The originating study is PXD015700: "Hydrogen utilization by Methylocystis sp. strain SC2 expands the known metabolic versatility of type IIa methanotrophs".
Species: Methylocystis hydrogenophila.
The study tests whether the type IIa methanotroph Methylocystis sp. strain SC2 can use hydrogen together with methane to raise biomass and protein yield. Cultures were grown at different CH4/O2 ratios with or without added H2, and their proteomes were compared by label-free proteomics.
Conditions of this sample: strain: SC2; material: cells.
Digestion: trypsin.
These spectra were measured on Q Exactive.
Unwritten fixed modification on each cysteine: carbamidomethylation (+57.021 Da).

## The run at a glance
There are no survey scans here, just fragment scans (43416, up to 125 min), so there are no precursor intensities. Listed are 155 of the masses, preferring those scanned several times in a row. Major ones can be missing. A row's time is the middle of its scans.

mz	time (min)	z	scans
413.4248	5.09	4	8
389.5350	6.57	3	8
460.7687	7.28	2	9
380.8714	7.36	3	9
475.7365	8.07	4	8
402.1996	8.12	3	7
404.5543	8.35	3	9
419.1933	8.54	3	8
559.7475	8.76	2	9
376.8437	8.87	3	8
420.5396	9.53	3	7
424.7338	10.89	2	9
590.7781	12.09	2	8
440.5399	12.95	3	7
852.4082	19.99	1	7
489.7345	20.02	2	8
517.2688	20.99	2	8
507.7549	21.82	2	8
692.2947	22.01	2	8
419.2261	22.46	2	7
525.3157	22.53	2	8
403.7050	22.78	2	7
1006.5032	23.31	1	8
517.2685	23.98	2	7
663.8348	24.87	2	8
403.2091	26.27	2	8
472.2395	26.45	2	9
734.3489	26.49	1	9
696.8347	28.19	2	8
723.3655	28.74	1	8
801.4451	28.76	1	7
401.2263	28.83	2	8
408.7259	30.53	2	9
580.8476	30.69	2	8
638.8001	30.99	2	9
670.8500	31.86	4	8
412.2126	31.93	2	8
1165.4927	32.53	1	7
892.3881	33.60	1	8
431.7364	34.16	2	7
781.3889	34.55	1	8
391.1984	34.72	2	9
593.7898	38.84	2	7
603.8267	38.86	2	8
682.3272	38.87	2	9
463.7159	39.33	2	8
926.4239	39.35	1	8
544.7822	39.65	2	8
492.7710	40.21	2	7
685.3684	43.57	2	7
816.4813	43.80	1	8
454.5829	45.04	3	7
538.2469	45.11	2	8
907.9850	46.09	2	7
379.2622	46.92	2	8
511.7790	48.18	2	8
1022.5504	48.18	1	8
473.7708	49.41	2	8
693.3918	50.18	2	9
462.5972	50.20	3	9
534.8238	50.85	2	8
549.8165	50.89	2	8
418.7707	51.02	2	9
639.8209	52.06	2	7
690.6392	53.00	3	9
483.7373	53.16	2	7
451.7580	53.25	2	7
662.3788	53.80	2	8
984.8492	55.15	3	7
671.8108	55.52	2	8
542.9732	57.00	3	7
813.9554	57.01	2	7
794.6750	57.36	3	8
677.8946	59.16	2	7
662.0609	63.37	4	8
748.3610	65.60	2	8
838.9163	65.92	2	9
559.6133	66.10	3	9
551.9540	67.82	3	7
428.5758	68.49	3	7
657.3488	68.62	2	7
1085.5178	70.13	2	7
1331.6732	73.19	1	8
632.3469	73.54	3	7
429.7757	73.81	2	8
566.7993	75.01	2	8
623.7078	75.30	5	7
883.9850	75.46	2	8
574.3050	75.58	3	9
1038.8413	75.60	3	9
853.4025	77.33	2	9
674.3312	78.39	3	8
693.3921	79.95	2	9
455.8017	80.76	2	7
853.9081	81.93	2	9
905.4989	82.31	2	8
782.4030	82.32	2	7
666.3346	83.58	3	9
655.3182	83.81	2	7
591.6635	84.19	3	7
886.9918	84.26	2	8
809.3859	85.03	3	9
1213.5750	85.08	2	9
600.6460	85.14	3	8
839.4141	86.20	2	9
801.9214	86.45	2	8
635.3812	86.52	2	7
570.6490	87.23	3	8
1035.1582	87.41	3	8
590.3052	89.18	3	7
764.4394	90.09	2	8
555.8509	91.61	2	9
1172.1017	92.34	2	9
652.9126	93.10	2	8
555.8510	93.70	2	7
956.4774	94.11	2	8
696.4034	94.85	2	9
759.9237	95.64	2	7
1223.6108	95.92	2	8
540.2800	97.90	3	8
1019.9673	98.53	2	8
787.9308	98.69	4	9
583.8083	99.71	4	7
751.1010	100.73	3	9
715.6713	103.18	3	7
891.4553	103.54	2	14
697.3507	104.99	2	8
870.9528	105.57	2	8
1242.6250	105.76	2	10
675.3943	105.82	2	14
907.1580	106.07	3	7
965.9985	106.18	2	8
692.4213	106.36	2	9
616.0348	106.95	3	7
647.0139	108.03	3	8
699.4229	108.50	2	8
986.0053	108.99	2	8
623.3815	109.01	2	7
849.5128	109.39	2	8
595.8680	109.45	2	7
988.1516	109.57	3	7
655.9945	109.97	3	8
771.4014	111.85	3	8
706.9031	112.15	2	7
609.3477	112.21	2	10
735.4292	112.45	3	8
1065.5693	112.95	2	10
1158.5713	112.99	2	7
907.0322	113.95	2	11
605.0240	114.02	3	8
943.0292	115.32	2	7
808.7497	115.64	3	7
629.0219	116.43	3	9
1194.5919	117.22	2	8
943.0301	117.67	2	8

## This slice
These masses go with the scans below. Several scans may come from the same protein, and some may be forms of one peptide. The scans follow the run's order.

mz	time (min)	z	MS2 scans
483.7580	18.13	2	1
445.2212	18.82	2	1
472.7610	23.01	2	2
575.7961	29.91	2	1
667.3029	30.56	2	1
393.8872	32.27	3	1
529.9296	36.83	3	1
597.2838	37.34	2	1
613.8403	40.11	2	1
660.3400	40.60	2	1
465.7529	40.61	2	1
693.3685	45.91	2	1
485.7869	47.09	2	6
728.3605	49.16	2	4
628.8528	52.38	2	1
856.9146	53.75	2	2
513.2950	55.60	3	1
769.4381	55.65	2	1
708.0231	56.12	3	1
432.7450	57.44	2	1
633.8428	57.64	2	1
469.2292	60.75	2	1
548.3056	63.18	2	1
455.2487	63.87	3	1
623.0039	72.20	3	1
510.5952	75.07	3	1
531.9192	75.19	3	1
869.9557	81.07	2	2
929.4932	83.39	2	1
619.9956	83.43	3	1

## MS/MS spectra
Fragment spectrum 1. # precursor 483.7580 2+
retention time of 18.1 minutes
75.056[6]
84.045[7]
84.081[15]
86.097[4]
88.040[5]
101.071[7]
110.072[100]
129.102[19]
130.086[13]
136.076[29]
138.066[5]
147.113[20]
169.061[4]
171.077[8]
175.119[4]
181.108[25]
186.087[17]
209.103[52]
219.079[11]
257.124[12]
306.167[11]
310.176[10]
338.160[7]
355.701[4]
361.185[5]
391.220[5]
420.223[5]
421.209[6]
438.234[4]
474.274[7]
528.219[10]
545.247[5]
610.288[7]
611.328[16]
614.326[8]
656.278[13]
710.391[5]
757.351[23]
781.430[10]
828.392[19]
Likeliest peptide: GQAVHLGER (very strong, 99%)
Protein: Biotin carboxylase (accC, A0A3G8M4Q0, Methylocystis rosea)
Labelled peaks: 175.119 = y1+, 361.185 = y3+, 474.274 = y4+, 611.328 = y5+, 306.167 = y5++, 710.391 = y6+, 355.701 = y6++, 781.430 = y7+, 391.220 = y7++, 186.087 = b2+, 257.124 = b3+, 169.061 = b2-NH3+, 84.045 = Imm-E-H2O, 86.097 = Imm-L/I, 101.071 = Imm-Q, 110.072 = Imm-H
Probable second peptide in the scan: HAFGDQYK, 2+, precursor 483.23. Ions: 147.113 = y1+, 209.103 = b2+, 310.176 = y2+, 438.234 = y3+, 528.219 = b5+, 656.278 = b6+, 757.351 = y6+, 828.392 = y7+

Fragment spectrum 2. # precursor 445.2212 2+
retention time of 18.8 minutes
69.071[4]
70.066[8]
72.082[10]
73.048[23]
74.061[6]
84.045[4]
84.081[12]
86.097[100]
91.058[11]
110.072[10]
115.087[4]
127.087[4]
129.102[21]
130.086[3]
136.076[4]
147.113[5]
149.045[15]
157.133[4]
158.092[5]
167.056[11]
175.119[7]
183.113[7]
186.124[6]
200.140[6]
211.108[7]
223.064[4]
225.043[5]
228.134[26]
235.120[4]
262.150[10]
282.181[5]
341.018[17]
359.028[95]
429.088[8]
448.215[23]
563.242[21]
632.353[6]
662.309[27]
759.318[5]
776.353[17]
Likeliest peptide: INVDGESR (very strong, 99%)
Protein: Citramalate synthase (F7D13_02475, A0ABX6EFU2, Methylocystis rosea)
Labelled peaks: 175.119 = y1+, 262.150 = y2+, 448.215 = y4+, 563.242 = y5+, 662.309 = y6+, 776.353 = y7+, 228.134 = b2+, 158.092 = y1-NH3+, 211.108 = b2-NH3+, 200.140 = a2+, 72.082 = Imm-V, 84.045 = Imm-E-H2O, 86.097 = Imm-L/I

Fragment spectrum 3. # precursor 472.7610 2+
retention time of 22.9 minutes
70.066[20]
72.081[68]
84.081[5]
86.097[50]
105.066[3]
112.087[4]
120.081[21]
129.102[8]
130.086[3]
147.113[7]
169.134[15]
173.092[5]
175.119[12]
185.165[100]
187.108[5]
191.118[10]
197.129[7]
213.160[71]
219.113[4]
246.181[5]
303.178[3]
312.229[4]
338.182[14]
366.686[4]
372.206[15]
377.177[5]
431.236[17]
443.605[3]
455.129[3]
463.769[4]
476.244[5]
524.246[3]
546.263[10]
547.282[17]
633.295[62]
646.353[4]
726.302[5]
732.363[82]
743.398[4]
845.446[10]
Likeliest peptide: VLVSDQAGR (very strong, 99%)
Protein: Citramalate synthase (F7D13_02475, A0ABX6EFU2, Methylocystis rosea)
Labelled peaks: 175.119 = y1+, 303.178 = y3+, 431.236 = y4+, 546.263 = y5+, 633.295 = y6+, 732.363 = y7+, 366.686 = y7++, 845.446 = y8+, 213.160 = b2+, 312.229 = b3+, 185.165 = a2+, 187.108 = internal VS, 72.081 = Imm-V, 86.097 = Imm-L/I, 112.087 = Imm-R-NH3

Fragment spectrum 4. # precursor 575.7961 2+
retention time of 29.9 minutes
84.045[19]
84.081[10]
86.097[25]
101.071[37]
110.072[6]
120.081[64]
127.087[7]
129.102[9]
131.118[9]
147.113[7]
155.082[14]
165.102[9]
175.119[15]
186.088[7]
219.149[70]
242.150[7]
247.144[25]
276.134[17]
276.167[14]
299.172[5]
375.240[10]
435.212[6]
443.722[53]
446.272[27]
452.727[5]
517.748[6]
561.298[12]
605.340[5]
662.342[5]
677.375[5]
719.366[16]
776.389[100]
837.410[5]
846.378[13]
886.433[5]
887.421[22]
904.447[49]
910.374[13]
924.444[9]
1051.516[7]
Likeliest peptide: VFQGGTDAVTR (very strong, 99%)
Protein: Citramalate synthase (F7D13_02475, A0ABX6EFU2, Methylocystis rosea)
Labelled peaks: 175.119 = y1+, 276.167 = y2+, 446.272 = y4+, 561.298 = y5+, 662.342 = y6+, 719.366 = y7+, 776.389 = y8+, 904.447 = y9+, 452.727 = y9++, 1051.516 = y10+, 247.144 = b2+, 886.433 = y9-H2O+, 887.421 = y9-NH3+, 443.722 = y9-H2O++, 517.748 = y10-NH3++, 219.149 = a2+, 186.088 = internal QG, 276.134 = internal FQ, 84.045 = Imm-Q-NH3, 101.071 = Imm-Q, 120.081 = Imm-F

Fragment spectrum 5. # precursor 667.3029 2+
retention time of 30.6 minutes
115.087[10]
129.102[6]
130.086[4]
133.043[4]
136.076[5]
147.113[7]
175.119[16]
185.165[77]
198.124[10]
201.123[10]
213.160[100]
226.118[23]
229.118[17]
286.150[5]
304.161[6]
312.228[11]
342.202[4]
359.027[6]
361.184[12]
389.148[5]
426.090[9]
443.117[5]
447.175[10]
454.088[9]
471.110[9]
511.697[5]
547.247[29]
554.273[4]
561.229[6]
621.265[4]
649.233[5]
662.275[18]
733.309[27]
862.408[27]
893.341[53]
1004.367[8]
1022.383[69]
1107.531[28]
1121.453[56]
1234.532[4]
Likeliest peptide: VLVECADGEGER (very strong, 99%)
Protein: Citramalate synthase (F7D13_02475, A0ABX6EFU2, Methylocystis rosea)
Labelled peaks: 175.119 = y1+, 304.161 = y2+, 361.184 = y3+, 547.247 = y5+, 662.275 = y6+, 733.309 = y7+, 893.341 = y8+, 447.175 = y8++, 1022.383 = y9+, 511.697 = y9++, 1121.453 = y10+, 561.229 = y10++, 1234.532 = y11+, 213.160 = b2+, 312.228 = b3+, 286.150 = y2-H2O+, 1004.367 = y9-H2O+, 185.165 = a2+, 201.123 = internal VE-CO, 229.118 = internal VE, 342.202 = internal LVE, 389.148 = internal VEC, 133.043 = Imm-C(cam)

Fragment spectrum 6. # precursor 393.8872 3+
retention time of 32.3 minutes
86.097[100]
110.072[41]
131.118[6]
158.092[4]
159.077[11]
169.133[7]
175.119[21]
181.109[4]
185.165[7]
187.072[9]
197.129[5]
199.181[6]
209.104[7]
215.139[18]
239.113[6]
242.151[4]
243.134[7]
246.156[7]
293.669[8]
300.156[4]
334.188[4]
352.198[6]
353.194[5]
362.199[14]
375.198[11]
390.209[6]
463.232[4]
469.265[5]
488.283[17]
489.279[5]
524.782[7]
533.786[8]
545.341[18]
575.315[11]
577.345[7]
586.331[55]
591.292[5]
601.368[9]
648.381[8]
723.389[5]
Likeliest peptide: IELTHPVASGR (very strong, 99%)
Protein: Ribosome maturation factor RimP (rimP, A0ABX6EJ25, Methylocystis rosea)
Labelled peaks: 175.119 = y1+, 390.209 = y4+, 489.279 = y5+, 586.331 = y6+, 293.669 = y6++, 723.389 = y7+, 362.199 = y7++, 469.265 = y9++, 533.786 = y10++, 243.134 = b2+, 158.092 = y1-NH3+, 353.194 = y7-H2O++, 524.782 = y10-H2O++, 215.139 = a2+, 159.077 = internal AS, 169.133 = internal PV-CO, 197.129 = internal PV, 239.113 = internal TH, 334.188 = internal HPV, 352.198 = internal LTH, 86.097 = Imm-L/I, 110.072 = Imm-H

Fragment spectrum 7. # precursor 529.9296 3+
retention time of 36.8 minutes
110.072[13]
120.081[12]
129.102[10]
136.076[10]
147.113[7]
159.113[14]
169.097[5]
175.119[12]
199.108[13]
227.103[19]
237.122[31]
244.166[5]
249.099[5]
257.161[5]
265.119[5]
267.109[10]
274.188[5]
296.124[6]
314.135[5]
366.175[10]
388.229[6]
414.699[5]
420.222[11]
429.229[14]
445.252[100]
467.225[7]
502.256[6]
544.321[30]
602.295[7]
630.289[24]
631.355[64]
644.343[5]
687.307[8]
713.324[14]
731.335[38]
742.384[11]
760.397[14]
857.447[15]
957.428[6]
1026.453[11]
Likeliest peptide: TYEHVTPESVGNVR (very strong, 99%)
Protein: Citramalate synthase (F7D13_02475, A0ABX6EFU2, Methylocystis rosea)
Labelled peaks: 175.119 = y1+, 274.188 = y2+, 388.229 = y3+, 445.252 = y4+, 544.321 = y5+, 631.355 = y6+, 760.397 = y7+, 857.447 = y8+, 429.229 = y8++, 265.119 = b2+, 630.289 = b5+, 731.335 = b6+, 366.175 = b6++, 414.699 = b7++, 957.428 = b8+, 257.161 = y2-NH3+, 742.384 = y7-H2O+, 420.222 = y8-H2O++, 713.324 = b6-H2O+, 1026.453 = b9-H2O+, 237.122 = a2+, 602.295 = a5+, 199.108 = internal TP, 227.103 = internal PE, 249.099 = internal EH-H2O, 267.109 = internal EH, 296.124 = internal PES-H2O, 314.135 = internal PES, 467.225 = internal EHVT, 110.072 = Imm-H, 136.076 = Imm-Y

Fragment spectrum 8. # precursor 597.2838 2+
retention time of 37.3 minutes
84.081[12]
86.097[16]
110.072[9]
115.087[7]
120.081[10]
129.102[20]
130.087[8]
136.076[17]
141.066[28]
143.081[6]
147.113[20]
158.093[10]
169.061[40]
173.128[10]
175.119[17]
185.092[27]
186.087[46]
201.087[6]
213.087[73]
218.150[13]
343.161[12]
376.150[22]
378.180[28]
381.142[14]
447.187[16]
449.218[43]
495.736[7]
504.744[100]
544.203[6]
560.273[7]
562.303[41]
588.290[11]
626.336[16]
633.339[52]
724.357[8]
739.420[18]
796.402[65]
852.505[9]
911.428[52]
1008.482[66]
Likeliest peptide: ANPDYALACAK (very strong, 99%)
Protein: Citramalate synthase (F7D13_02475, A0ABX6EFU2, Methylocystis rosea)
Labelled peaks: 147.113 = y1+, 218.150 = y2+, 378.180 = y3+, 449.218 = y4+, 562.303 = y5+, 633.339 = y6+, 796.402 = y7+, 911.428 = y8+, 1008.482 = y9+, 504.744 = y9++, 186.087 = b2+, 129.102 = y1-H2O+, 130.087 = y1-NH3+, 495.736 = y9-H2O++, 169.061 = b2-NH3+, 381.142 = b4-NH3+, 544.203 = b5-NH3+, 158.093 = a2+, 185.092 = internal PD-CO, 213.087 = internal PD, 376.150 = internal PDY, 447.187 = internal PDYA, 560.273 = internal PDYAL, 84.081 = Imm-K-NH3, 86.097 = Imm-L/I, 136.076 = Imm-Y

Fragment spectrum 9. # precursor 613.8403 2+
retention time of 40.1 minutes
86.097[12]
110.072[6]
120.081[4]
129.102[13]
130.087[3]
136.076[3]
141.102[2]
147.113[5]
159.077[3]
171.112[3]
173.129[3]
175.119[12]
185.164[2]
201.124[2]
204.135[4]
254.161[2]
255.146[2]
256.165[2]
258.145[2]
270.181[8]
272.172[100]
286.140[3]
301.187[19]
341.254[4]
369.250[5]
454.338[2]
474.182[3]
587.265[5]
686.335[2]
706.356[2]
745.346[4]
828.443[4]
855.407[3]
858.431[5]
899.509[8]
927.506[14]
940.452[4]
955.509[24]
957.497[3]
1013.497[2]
Likeliest peptide: LGVVLDKDDPR (very strong, 99%)
Protein: Citramalate synthase (F7D13_02475, A0ABX6EFU2, Methylocystis rosea)
Labelled peaks: 175.119 = y1+, 272.172 = y2+, 745.346 = y6+, 858.431 = y7+, 957.497 = y8+, 171.112 = b2+, 270.181 = b3+, 369.250 = b4+, 955.509 = b9+, 254.161 = y2-H2O+, 255.146 = y2-NH3+, 341.254 = a4+, 256.165 = internal GVV, 474.182 = internal DKDD, 86.097 = Imm-L/I

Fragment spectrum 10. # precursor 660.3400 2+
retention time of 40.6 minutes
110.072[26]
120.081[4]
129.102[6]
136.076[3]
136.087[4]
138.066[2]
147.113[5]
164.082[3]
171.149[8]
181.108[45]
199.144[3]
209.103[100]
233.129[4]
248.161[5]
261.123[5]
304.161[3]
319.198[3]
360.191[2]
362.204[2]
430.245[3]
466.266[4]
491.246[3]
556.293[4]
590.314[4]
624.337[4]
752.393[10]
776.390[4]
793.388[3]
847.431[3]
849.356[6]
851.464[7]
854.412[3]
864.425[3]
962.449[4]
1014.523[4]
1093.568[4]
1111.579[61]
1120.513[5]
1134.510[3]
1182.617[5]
Likeliest peptide: HAPYVGASAFATK (very strong, 99%)
Protein: Citramalate synthase (F7D13_02475, A0ABX6EFU2, Methylocystis rosea)
Labelled peaks: 147.113 = y1+, 248.161 = y2+, 319.198 = y3+, 466.266 = y4+, 624.337 = y6+, 752.393 = y8+, 851.464 = y9+, 1014.523 = y10+, 1111.579 = y11+, 556.293 = y11++, 1182.617 = y12+, 209.103 = b2+, 854.412 = b9+, 129.102 = y1-H2O+, 304.161 = y6-NH3++, 1093.568 = y11-H2O+, 181.108 = a2+, 233.129 = internal PY-CO, 261.123 = internal PY, 360.191 = internal PYV, 110.072 = Imm-H, 120.081 = Imm-F, 136.076 = Imm-Y

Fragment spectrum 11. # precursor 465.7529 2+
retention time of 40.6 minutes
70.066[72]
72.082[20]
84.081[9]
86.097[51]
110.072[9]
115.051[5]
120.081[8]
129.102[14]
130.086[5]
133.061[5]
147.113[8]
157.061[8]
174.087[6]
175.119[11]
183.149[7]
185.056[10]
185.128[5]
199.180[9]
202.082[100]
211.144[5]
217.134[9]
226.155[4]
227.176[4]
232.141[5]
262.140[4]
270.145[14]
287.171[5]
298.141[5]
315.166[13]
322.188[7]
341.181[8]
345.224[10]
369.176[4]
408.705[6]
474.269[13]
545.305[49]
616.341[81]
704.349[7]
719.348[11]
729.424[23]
Likeliest peptide: SNIAAELGR (very strong, 99%)
Protein: Citramalate synthase (F7D13_02475, A0ABX6EFU2, Methylocystis rosea)
Labelled peaks: 175.119 = y1+, 232.141 = y2+, 345.224 = y3+, 474.269 = y4+, 545.305 = y5+, 616.341 = y6+, 729.424 = y7+, 202.082 = b2+, 315.166 = b3+, 185.056 = b2-NH3+, 298.141 = b3-NH3+, 369.176 = b4-NH3+, 174.087 = a2+, 287.171 = a3+, 185.128 = internal IA, 86.097 = Imm-L/I

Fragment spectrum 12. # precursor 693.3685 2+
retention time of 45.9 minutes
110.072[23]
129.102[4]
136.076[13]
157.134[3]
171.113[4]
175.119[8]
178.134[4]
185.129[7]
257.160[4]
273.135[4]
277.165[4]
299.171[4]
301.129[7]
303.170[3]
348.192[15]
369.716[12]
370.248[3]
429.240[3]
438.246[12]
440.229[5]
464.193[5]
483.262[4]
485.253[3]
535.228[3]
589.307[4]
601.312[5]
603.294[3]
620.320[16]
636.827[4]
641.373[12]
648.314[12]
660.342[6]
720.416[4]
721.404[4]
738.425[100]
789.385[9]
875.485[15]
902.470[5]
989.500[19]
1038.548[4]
Likeliest peptide: IAYYHPPGGVGVR (very strong, 99%)
Protein: Biotin carboxylase (accC, A0A3G8M4Q0, Methylocystis rosea)
Labelled peaks: 175.119 = y1+, 641.373 = y7+, 738.425 = y8+, 369.716 = y8++, 875.485 = y9+, 438.246 = y9++, 1038.548 = y10+, 601.312 = y11++, 636.827 = y12++, 185.129 = b2+, 348.192 = b3+, 648.314 = b5+, 257.160 = y2-NH3+, 721.404 = y8-NH3+, 157.134 = a2+, 620.320 = a5+, 273.135 = internal YH-CO, 301.129 = internal YH, 464.193 = internal YYH, 535.228 = internal AYYH, 110.072 = Imm-H, 136.076 = Imm-Y

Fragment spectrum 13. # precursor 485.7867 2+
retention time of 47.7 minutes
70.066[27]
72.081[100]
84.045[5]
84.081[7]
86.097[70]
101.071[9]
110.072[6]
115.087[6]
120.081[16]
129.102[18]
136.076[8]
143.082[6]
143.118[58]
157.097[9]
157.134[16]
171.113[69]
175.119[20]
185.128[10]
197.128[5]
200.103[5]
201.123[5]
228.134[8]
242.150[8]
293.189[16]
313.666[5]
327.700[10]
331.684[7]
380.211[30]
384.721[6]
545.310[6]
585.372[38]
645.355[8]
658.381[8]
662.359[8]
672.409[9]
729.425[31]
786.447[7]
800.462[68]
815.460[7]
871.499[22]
Likeliest peptide: VAAGSPLSLR (very strong, 99%)
Protein: Biotin carboxylase (accC, A0A3G8M4Q0, Methylocystis rosea)
Labelled peaks: 175.119 = y1+, 585.372 = y5+, 293.189 = y5++, 672.409 = y6+, 729.425 = y7+, 800.462 = y8+, 871.499 = y9+, 171.113 = b2+, 242.150 = b3+, 327.700 = y6-H2O++, 143.118 = a2+, 115.087 = internal AA-CO, 143.082 = internal AA, 200.103 = internal AAG, 201.123 = internal LS, 70.066 = Imm-P, 72.081 = Imm-V, 86.097 = Imm-L/I

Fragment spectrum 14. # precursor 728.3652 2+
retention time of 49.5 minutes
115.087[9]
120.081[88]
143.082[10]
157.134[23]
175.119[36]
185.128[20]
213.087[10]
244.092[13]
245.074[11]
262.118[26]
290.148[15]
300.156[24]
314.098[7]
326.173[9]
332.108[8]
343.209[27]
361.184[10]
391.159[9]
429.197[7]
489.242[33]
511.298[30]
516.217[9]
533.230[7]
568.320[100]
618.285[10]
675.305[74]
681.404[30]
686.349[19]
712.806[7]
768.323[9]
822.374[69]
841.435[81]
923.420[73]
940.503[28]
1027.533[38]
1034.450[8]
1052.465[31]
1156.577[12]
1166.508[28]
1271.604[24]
Likeliest peptide: LADESVCIGPAPAR (very strong, 99%)
Protein: Biotin carboxylase (accC, A0A3G8M4Q0, Methylocystis rosea)
Labelled peaks: 175.119 = y1+, 343.209 = y3+, 511.298 = y5+, 568.320 = y6+, 681.404 = y7+, 841.435 = y8+, 940.503 = y9+, 1027.533 = y10+, 1156.577 = y11+, 1271.604 = y12+, 185.128 = b2+, 300.156 = b3+, 429.197 = b4+, 157.134 = a2+, 314.098 = internal DES-H2O, 332.108 = internal DES

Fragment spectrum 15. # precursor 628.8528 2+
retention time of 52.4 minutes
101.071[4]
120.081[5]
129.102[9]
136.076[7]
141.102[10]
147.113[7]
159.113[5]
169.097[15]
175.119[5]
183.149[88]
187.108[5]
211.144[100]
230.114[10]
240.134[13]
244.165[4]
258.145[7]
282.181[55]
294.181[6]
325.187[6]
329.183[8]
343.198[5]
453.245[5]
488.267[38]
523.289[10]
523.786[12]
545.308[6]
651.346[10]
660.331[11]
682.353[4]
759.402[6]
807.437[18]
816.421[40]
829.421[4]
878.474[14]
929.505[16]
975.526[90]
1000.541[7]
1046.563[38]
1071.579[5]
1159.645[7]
Likeliest peptide: PLAPAGVQTQFK (very strong, 99%)
Protein: Ribosome maturation factor RimP (rimP, A0ABX6EJ25, Methylocystis rosea)
Labelled peaks: 147.113 = y1+, 294.181 = y2+, 523.289 = y4+, 651.346 = y5+, 807.437 = y7+, 878.474 = y8+, 975.526 = y9+, 488.267 = y9++, 1046.563 = y10+, 523.786 = y10++, 1159.645 = y11+, 211.144 = b2+, 282.181 = b3+, 129.102 = y1-H2O+, 183.149 = a2+, 141.102 = internal AP-CO, 169.097 = internal AP, 230.114 = internal QT, 240.134 = internal APA, 325.187 = internal PAGV, 329.183 = internal VQT, 453.245 = internal PAGVQ, 101.071 = Imm-Q, 120.081 = Imm-F

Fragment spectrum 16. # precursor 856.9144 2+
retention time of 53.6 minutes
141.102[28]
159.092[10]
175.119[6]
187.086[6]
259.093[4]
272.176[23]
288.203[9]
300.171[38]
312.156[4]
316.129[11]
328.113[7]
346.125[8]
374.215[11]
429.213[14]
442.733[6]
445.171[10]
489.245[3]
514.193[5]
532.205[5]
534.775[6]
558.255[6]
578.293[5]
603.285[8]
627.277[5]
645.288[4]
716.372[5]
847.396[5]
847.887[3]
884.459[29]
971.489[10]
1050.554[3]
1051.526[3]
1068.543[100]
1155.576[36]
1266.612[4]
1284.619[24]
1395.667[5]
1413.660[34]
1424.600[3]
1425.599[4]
Likeliest peptide: IWEESPSPALNDAQR (very strong, 99%)
Protein: Biotin carboxylase (accC, A0A3G8M4Q0, Methylocystis rosea)
Labelled peaks: 175.119 = y1+, 374.215 = y3+, 489.245 = y4+, 603.285 = y5+, 716.372 = y6+, 884.459 = y8+, 442.733 = y8++, 971.489 = y9+, 1068.543 = y10+, 534.775 = y10++, 1155.576 = y11+, 578.293 = y11++, 1284.619 = y12+, 1413.660 = y13+, 300.171 = b2+, 429.213 = b3+, 558.255 = b4+, 645.288 = b5+, 1051.526 = y10-NH3+, 1266.612 = y12-H2O+, 627.277 = b5-H2O+, 272.176 = a2+, 259.093 = internal EE, 316.129 = internal WE, 328.113 = internal EES-H2O, 346.125 = internal EES, 445.171 = internal WEE, 532.205 = internal WEES, 159.092 = Imm-W

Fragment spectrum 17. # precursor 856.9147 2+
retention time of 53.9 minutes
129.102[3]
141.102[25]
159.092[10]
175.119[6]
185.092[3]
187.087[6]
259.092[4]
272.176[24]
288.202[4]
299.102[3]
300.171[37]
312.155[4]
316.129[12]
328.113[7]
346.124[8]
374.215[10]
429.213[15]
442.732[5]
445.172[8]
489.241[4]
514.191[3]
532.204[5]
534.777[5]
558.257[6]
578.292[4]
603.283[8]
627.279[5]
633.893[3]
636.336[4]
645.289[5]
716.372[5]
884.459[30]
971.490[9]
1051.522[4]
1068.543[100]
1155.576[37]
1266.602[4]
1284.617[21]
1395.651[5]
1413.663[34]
Same precursor as scan 16 and at about the same time. The peaks in common include scan 16's y8++, y9+, y10+, y10++, y11+, y11++, y12+ and y13+.
Likeliest peptide: IWEESPSPALNDAQR (very strong, 99%)
Protein: Biotin carboxylase (accC, A0A3G8M4Q0, Methylocystis rosea)
Labelled peaks: 175.119 = y1+, 374.215 = y3+, 489.241 = y4+, 603.283 = y5+, 716.372 = y6+, 884.459 = y8+, 442.732 = y8++, 971.490 = y9+, 1068.543 = y10+, 534.777 = y10++, 1155.576 = y11+, 578.292 = y11++, 1284.617 = y12+, 1413.663 = y13+, 300.171 = b2+, 429.213 = b3+, 558.257 = b4+, 645.289 = b5+, 1051.522 = y10-NH3+, 1266.602 = y12-H2O+, 1395.651 = y13-H2O+, 627.279 = b5-H2O+, 272.176 = a2+, 185.092 = internal SP, 259.092 = internal EE, 316.129 = internal WE, 328.113 = internal EES-H2O, 346.124 = internal EES, 445.172 = internal WEE, 532.204 = internal WEES, 159.092 = Imm-W

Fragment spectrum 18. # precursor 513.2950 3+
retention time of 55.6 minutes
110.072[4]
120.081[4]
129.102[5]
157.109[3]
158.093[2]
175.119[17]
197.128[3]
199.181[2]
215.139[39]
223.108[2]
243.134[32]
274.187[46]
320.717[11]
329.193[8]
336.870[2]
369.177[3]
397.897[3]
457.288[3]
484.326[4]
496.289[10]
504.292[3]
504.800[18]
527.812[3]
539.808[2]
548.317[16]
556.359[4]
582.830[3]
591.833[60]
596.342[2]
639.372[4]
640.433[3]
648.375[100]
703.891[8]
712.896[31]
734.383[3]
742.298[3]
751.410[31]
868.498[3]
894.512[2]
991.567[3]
Likeliest peptide: LEISSPGVDRPLVR (strong, 85%); else LELSSPGVDRPLVR (very weak, 10%)
Protein: Ribosome maturation factor RimP (rimP, A0ABX6EJ25, Methylocystis rosea)
Labelled peaks (first sequence): 175.119 = y1+, 274.187 = y2+, 484.326 = y4+, 320.717 = y5++, 504.800 = y9++, 548.317 = y10++, 591.833 = y11++, 648.375 = y12++, 712.896 = y13++, 243.134 = b2+, 157.109 = y1-H2O+, 158.093 = y1-NH3+, 894.512 = y8-NH3+, 991.567 = y9-NH3+, 496.289 = y9-NH3++, 539.808 = y10-NH3++, 582.830 = y11-H2O++, 639.372 = y12-H2O++, 703.891 = y13-H2O++, 215.139 = a2+, 369.177 = internal PGVD

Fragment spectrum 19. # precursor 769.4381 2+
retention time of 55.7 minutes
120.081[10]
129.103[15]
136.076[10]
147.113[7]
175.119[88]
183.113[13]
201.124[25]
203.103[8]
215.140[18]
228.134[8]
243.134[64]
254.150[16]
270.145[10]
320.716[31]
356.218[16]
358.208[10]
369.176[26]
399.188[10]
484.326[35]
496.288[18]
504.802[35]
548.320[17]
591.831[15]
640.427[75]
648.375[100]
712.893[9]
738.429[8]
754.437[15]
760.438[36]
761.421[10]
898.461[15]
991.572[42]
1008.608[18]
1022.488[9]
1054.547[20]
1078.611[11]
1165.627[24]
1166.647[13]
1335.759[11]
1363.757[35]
The same neutral mass as scan 18, at another charge and at about the same time. Shared peaks include scan 18's b2+, y1+, y4+, y9++, y10++, y11++, y12++ and y13++.
Likeliest peptide: LEISSPGVDRPLVR (strong, 85%); else LELSSPGVDRPLVR (very weak, 10%)
Protein: Ribosome maturation factor RimP (rimP, A0ABX6EJ25, Methylocystis rosea)
Labelled peaks (first sequence): 175.119 = y1+, 484.326 = y4+, 640.427 = y5+, 1008.608 = y9+, 504.802 = y9++, 548.320 = y10++, 591.831 = y11++, 648.375 = y12++, 712.893 = y13++, 243.134 = b2+, 356.218 = b3+, 898.461 = b9+, 1054.547 = b10+, 1363.757 = b13+, 738.429 = y6-NH3+, 991.572 = y9-NH3+, 496.288 = y9-NH3++, 1078.611 = y10-NH3+, 1165.627 = y11-NH3+, 215.140 = a2+, 1335.759 = a13+, 760.438 = p-H2O++, 183.113 = internal IS-H2O, 201.124 = internal IS, 254.150 = internal PGV, 369.176 = internal PGVD

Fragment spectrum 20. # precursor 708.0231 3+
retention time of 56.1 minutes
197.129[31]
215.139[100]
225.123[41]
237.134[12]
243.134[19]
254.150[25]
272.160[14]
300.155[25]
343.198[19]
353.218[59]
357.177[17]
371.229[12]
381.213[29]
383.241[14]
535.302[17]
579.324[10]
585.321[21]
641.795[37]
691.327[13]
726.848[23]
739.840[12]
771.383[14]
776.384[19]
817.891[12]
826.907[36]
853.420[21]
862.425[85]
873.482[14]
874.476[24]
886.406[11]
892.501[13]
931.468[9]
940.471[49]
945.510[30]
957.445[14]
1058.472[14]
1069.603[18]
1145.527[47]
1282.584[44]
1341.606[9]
Likeliest peptide: ELGVATVAVHSTADADAMHVK (very strong, 99%)
Protein: Biotin carboxylase (accC, A0A3G8M4Q0, Methylocystis rosea)
Labelled peaks: 383.241 = y3+, 585.321 = y5+, 771.383 = y7+, 886.406 = y8+, 957.445 = y9+, 1145.527 = y11+, 1282.584 = y12+, 641.795 = y12++, 691.327 = y13++, 726.848 = y14++, 776.384 = y15++, 826.907 = y16++, 862.425 = y17++, 940.471 = y19++, 243.134 = b2+, 300.155 = b3+, 853.420 = y17-H2O++, 931.468 = y19-H2O++, 225.123 = b2-H2O+, 381.213 = b4-H2O+, 215.139 = a2+, 272.160 = a3+, 237.134 = internal VH, 343.198 = internal ATVA, 371.229 = internal VATV

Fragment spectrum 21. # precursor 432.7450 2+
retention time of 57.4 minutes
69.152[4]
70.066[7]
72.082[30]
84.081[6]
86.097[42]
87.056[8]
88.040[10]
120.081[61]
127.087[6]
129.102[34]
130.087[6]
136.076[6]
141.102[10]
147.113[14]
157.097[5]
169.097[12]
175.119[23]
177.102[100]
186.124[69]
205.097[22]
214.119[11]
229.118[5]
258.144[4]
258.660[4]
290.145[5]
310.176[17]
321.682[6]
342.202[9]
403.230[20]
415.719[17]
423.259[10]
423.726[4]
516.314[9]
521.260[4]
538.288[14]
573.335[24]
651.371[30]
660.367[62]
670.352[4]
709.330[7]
Likeliest peptide: SVAPSLYK (weak, 60%); else something else (weak, 40%)
Protein: Antibiotic biosynthesis monooxygenase (LMG27198_32340, A0A9W6GW95, Methylocystis echinoides), if the peptide is right
Labelled peaks: 147.113 = y1+, 310.176 = y2+, 423.259 = y3+, 258.144 = b3+, 129.102 = y1-H2O+, 130.087 = y1-NH3+, 660.367 = y6-H2O+, 169.097 = b2-H2O+, 70.066 = Imm-P, 72.082 = Imm-V, 84.081 = Imm-K-NH3, 86.097 = Imm-L/I, 136.076 = Imm-Y

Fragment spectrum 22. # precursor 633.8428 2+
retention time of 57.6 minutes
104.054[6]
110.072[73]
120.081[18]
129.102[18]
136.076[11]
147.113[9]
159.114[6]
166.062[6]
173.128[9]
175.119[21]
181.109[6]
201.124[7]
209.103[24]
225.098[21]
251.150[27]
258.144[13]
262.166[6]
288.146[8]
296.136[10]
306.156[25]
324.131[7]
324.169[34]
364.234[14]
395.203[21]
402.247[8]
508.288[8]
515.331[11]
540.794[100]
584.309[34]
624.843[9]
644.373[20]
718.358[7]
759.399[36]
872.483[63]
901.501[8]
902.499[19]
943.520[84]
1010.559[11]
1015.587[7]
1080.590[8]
Likeliest peptide: VSHALDELLNR (very strong, 99%)
Protein: Citramalate synthase (F7D13_02475, A0ABX6EFU2, Methylocystis rosea)
Labelled peaks: 175.119 = y1+, 402.247 = y3+, 515.331 = y4+, 644.373 = y5+, 759.399 = y6+, 872.483 = y7+, 943.520 = y8+, 1080.590 = y9+, 540.794 = y9++, 584.309 = y10++, 324.169 = b3+, 395.203 = b4+, 508.288 = b5+, 306.156 = b3-H2O+, 159.114 = a2+, 624.843 = p-H2O++, 181.109 = internal HA-CO, 209.103 = internal HA, 225.098 = internal SH, 296.136 = internal SHA, 110.072 = Imm-H

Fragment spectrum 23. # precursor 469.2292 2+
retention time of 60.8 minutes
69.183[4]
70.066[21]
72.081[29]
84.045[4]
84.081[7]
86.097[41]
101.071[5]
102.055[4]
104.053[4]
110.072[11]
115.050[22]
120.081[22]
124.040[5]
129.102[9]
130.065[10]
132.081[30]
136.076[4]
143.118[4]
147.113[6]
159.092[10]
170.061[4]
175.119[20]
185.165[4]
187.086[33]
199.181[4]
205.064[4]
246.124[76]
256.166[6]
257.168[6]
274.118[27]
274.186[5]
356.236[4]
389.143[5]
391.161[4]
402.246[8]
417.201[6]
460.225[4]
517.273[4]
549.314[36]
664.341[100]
Likeliest peptide: SWDFQVR (very strong, 99%)
Protein: Citramalate synthase (F7D13_02475, A0ABX6EFU2, Methylocystis rosea)
Labelled peaks: 175.119 = y1+, 274.186 = y2+, 402.246 = y3+, 549.314 = y4+, 664.341 = y5+, 274.118 = b2+, 389.143 = b3+, 417.201 = y6-NH3++, 246.124 = a2+, 460.225 = p-H2O++, 391.161 = internal DFQ, 72.081 = Imm-V, 84.045 = Imm-Q-NH3, 101.071 = Imm-Q, 120.081 = Imm-F, 159.092 = Imm-W

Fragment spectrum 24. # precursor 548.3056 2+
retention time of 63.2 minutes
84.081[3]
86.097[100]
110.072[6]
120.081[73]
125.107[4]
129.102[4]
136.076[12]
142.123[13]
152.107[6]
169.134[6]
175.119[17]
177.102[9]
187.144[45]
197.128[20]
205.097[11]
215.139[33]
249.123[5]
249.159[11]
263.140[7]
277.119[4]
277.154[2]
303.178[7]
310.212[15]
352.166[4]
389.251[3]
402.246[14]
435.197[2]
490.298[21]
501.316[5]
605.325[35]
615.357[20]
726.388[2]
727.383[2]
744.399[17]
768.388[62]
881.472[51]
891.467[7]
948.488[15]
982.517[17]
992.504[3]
Likeliest peptide: LTLYDTTLR (very strong, 99%)
Protein: Citramalate synthase (F7D13_02475, A0ABX6EFU2, Methylocystis rosea)
Labelled peaks: 175.119 = y1+, 389.251 = y3+, 490.298 = y4+, 605.325 = y5+, 768.388 = y6+, 881.472 = y7+, 982.517 = y8+, 215.139 = b2+, 197.128 = b2-H2O+, 310.212 = b3-H2O+, 187.144 = a2+, 249.159 = internal LY-CO, 277.154 = internal LY, 86.097 = Imm-L/I, 136.076 = Imm-Y
Probable second peptide in the scan: FGFENVVQR, 2+, precursor 548.28. Ions: 205.097 = b2+, 303.178 = y2+, 352.166 = b3+, 402.246 = y3+, 501.316 = y4+, 615.357 = y5+, 744.399 = y6+, 891.467 = y7+, 948.488 = y8+

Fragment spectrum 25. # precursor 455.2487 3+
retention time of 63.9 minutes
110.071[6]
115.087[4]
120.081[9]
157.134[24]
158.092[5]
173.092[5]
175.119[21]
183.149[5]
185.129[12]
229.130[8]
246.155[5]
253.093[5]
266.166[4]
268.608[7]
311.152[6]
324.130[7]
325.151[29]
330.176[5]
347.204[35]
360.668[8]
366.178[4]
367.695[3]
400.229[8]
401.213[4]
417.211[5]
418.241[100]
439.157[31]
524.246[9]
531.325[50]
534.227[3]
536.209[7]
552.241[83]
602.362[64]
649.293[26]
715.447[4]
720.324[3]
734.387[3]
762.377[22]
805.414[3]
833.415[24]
Likeliest peptide: DAHDLPIAIATAR (very strong, 99%)
Protein: Biotin carboxylase (accC, A0A3G8M4Q0, Methylocystis rosea)
Labelled peaks: 175.119 = y1+, 246.155 = y2+, 347.204 = y3+, 418.241 = y4+, 531.325 = y5+, 266.166 = y5++, 602.362 = y6+, 715.447 = y7+, 324.130 = b3+, 439.157 = b4+, 552.241 = b5+, 649.293 = b6+, 325.151 = b6++, 762.377 = b7+, 833.415 = b8+, 417.211 = b8++, 158.092 = y1-NH3+, 229.130 = y2-NH3+, 330.176 = y3-NH3+, 400.229 = y4-H2O+, 401.213 = y4-NH3+, 534.227 = b5-H2O+, 524.246 = a5+, 734.387 = a7+, 805.414 = a8+, 157.134 = internal IA-CO, 173.092 = internal AT, 185.129 = internal IA, 253.093 = internal HD, 366.178 = internal HDL, 110.071 = Imm-H

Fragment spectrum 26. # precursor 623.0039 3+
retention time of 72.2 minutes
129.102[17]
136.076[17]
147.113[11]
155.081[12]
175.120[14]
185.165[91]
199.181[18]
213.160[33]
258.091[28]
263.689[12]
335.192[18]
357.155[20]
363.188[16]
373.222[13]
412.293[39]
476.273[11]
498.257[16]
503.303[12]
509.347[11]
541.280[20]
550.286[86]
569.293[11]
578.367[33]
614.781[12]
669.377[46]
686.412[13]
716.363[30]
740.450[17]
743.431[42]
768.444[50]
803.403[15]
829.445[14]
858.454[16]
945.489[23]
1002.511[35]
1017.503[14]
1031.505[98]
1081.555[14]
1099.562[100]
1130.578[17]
Likeliest peptide: KLGIPCVPGSDGPILSEK (very strong, 99%)
Protein: Biotin carboxylase (accC, A0A3G8M4Q0, Methylocystis rosea)
Labelled peaks: 147.113 = y1+, 363.188 = y3+, 476.273 = y4+, 686.412 = y6+, 743.431 = y7+, 858.454 = y8+, 945.489 = y9+, 1002.511 = y10+, 1099.562 = y11+, 550.286 = y11++, 412.293 = b4+, 509.347 = b5+, 669.377 = b6+, 335.192 = b6++, 768.444 = b7+, 129.102 = y1-H2O+, 1081.555 = y11-H2O+, 541.280 = y11-H2O++, 740.450 = a7+, 155.081 = internal PG, 258.091 = internal PC
Probable second peptide in the scan: IVSDIFAYTSK, 2+, precursor 622.33. Ions: 213.160 = b2+, 498.257 = y4+, 569.293 = y5+, 716.363 = y6+, 829.445 = y7+, 1031.505 = y9+, 1130.578 = y10+

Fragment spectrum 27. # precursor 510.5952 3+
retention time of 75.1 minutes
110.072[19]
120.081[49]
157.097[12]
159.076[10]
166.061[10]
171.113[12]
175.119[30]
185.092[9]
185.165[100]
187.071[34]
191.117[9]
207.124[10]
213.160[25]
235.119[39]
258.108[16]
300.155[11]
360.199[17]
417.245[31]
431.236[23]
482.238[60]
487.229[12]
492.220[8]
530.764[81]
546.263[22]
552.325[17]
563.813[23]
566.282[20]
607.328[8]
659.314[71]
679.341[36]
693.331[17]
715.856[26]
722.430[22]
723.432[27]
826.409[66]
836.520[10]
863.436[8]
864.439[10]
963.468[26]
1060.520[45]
Likeliest peptide: VLGEAPHFFDIER (very strong, 99%)
Protein: Citramalate synthase (F7D13_02475, A0ABX6EFU2, Methylocystis rosea)
Labelled peaks: 175.119 = y1+, 417.245 = y3+, 679.341 = y5+, 826.409 = y6+, 963.468 = y7+, 482.238 = y7++, 1060.520 = y8+, 530.764 = y8++, 566.282 = y9++, 659.314 = y11++, 715.856 = y12++, 213.160 = b2+, 185.165 = a2+, 159.076 = internal GE-CO, 171.113 = internal LG, 187.071 = internal GE, 207.124 = internal PH-CO, 235.119 = internal PH, 258.108 = internal GEA, 300.155 = internal LGE, 110.072 = Imm-H, 120.081 = Imm-F

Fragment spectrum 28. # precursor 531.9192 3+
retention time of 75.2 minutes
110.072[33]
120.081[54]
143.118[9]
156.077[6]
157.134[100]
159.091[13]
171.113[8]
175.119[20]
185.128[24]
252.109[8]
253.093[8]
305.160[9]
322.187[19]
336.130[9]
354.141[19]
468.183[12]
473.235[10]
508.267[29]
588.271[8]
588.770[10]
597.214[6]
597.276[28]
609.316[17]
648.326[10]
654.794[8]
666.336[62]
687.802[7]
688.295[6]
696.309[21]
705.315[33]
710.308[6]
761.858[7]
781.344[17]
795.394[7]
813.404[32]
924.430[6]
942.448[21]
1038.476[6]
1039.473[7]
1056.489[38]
Likeliest peptide: unidentified

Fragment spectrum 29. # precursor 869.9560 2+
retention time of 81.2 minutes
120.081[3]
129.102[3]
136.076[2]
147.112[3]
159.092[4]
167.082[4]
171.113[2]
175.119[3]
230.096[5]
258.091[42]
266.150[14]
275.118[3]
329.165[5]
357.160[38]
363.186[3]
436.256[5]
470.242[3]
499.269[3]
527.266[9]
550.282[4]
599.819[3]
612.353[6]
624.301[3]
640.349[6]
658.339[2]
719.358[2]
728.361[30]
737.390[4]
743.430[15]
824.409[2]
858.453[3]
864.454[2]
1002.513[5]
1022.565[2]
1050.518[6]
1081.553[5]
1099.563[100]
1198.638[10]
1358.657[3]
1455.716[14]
Relative to scan 26, the neutral mass is about 128.09 Da lighter. Shared peaks include scan 26's y1+, y3+, y7+, y8+, y10+, y11+ and y11++. Shifted by that mass: that scan's b7+ to 640.349 (b6+ here).
Likeliest peptide: LGIPCVPGSDGPILSEK (very strong, 99%)
Protein: Biotin carboxylase (accC, A0A3G8M4Q0, Methylocystis rosea)
Labelled peaks: 147.112 = y1+, 363.186 = y3+, 743.430 = y7+, 858.453 = y8+, 1002.513 = y10+, 1099.563 = y11+, 550.282 = y11++, 1198.638 = y12+, 599.819 = y12++, 1358.657 = y13+, 1455.716 = y14+, 728.361 = y14++, 171.113 = b2+, 640.349 = b6+, 129.102 = y1-H2O+, 1081.553 = y11-H2O+, 719.358 = y14-H2O++, 612.353 = a6+, 230.096 = internal PC-CO, 258.091 = internal PC, 357.160 = internal PCV, 470.242 = internal IPCV

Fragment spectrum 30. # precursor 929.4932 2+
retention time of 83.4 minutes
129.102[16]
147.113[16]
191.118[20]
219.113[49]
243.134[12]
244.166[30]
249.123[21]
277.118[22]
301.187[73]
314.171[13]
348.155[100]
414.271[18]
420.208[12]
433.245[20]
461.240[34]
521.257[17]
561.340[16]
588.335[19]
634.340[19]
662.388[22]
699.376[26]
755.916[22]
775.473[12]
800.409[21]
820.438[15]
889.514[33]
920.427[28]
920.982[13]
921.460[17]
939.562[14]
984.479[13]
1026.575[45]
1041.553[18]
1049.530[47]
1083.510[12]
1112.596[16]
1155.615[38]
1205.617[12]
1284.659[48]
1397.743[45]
Likeliest peptide: FAEILEEHNITFIGPK (very strong, 99%)
Protein: Biotin carboxylase (accC, A0A3G8M4Q0, Methylocystis rosea)
Labelled peaks: 147.113 = y1+, 244.166 = y2+, 301.187 = y3+, 414.271 = y4+, 561.340 = y5+, 662.388 = y6+, 775.473 = y7+, 889.514 = y8+, 1026.575 = y9+, 1155.615 = y10+, 1284.659 = y11+, 1397.743 = y12+, 699.376 = y12++, 755.916 = y13++, 820.438 = y14++, 219.113 = b2+, 348.155 = b3+, 461.240 = b4+, 1083.510 = b9+, 129.102 = y1-H2O+, 191.118 = a2+, 433.245 = a4+, 920.982 = p-NH3++, 243.134 = internal EI, 249.123 = internal TF, 314.171 = internal AEI

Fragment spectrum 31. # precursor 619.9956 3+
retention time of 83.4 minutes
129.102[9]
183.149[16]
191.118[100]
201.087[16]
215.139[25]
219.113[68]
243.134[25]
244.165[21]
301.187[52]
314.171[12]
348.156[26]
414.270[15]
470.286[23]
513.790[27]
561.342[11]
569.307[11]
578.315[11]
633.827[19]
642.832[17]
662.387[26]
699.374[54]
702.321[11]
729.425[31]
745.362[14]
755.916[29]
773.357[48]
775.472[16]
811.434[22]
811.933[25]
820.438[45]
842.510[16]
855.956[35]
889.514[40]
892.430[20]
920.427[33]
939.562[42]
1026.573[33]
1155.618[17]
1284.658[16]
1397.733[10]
Same neutral mass as scan 30, in a different charge state and at about the same time. The peaks in common include that scan's y8+, y9+, y10+, y11+, y12+, y12++, y13++ and y14++.
Likeliest peptide: FAEILEEHNITFIGPK (very strong, 99%)
Protein: Biotin carboxylase (accC, A0A3G8M4Q0, Methylocystis rosea)
Labelled peaks: 244.165 = y2+, 301.187 = y3+, 414.270 = y4+, 561.342 = y5+, 662.387 = y6+, 775.472 = y7+, 889.514 = y8+, 1026.573 = y9+, 513.790 = y9++, 1155.618 = y10+, 578.315 = y10++, 1284.658 = y11+, 642.832 = y11++, 1397.733 = y12+, 699.374 = y12++, 755.916 = y13++, 820.438 = y14++, 855.956 = y15++, 219.113 = b2+, 348.156 = b3+, 129.102 = y1-H2O+, 569.307 = y10-H2O++, 633.827 = y11-H2O++, 811.434 = y14-H2O++, 191.118 = a2+, 201.087 = internal AE, 215.139 = internal IT, 243.134 = internal EI, 314.171 = internal AEI, 811.933 = y14-H2O++ iso1

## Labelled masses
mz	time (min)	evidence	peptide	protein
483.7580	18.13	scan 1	GQAVHLGER	accC
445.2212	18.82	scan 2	INVDGESR	Citramalate synthase (A0ABX6EFU2)
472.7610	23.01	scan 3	VLVSDQAGR	Citramalate synthase (A0ABX6EFU2)
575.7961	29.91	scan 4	VFQGGTDAVTR	Citramalate synthase (A0ABX6EFU2)
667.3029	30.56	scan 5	VLVECADGEGER	Citramalate synthase (A0ABX6EFU2)
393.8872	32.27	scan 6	IELTHPVASGR	rimP
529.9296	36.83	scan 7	TYEHVTPESVGNVR	Citramalate synthase (A0ABX6EFU2)
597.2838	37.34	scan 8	ANPDYALACAK	Citramalate synthase (A0ABX6EFU2)
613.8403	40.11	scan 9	LGVVLDKDDPR	Citramalate synthase (A0ABX6EFU2)
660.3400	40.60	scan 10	HAPYVGASAFATK	Citramalate synthase (A0ABX6EFU2)
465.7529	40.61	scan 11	SNIAAELGR	Citramalate synthase (A0ABX6EFU2)
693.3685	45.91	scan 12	IAYYHPPGGVGVR	accC
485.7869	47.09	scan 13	VAAGSPLSLR	accC
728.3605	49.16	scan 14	LADESVCIGPAPAR	accC
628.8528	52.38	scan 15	PLAPAGVQTQFK	rimP
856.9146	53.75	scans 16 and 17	IWEESPSPALNDAQR	accC
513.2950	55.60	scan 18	LEISSPGVDRPLVR	rimP
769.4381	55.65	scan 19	LEISSPGVDRPLVR	rimP
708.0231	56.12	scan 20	ELGVATVAVHSTADADAMHVK	accC
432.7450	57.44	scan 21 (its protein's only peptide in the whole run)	SVAPSLYK (uncertain)	Antibiotic biosynthesis monooxygenase (A0A9W6GW95), if the peptide is right (rests on one peptide)
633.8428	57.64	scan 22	VSHALDELLNR	Citramalate synthase (A0ABX6EFU2)
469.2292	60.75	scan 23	SWDFQVR	Citramalate synthase (A0ABX6EFU2)
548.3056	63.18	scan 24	LTLYDTTLR	Citramalate synthase (A0ABX6EFU2)
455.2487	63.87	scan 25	DAHDLPIAIATAR	accC
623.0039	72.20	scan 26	KLGIPCVPGSDGPILSEK	accC
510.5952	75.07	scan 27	VLGEAPHFFDIER	Citramalate synthase (A0ABX6EFU2)
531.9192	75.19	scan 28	not assigned	-
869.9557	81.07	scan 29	LGIPCVPGSDGPILSEK	accC
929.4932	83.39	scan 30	FAEILEEHNITFIGPK	accC
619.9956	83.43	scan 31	FAEILEEHNITFIGPK	accC

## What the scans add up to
- Scans 1, 12, 13, 14, 16, 17, 20, 25, 26, 29, 30 and 31: 10 peptides of Biotin carboxylase (accC, A0A3G8M4Q0, Methylocystis rosea). These scans cover residues 23-57, 91-106, 125-142, 173-185, 219-227, 238-252, 314-323 and 353-365 of its 452 residues.
- Scans 2, 3, 4, 5, 7, 8, 9, 10, 11, 22, 23, 24 and 27: 13 peptides of Citramalate synthase (F7D13_02475, A0ABX6EFU2, Methylocystis rosea). These scans cover residues 10-18, 109-115, 156-166, 280-290, 295-307, 321-334, 336-364, 396-408, 434-441 and 481-503 of its 545 residues.
- Scans 6, 15, 18 and 19: 3 peptides of Ribosome maturation factor RimP (rimP, A0ABX6EJ25, Methylocystis rosea). These scans cover residues 93-106, 120-130 and 225-236 of its 251 residues.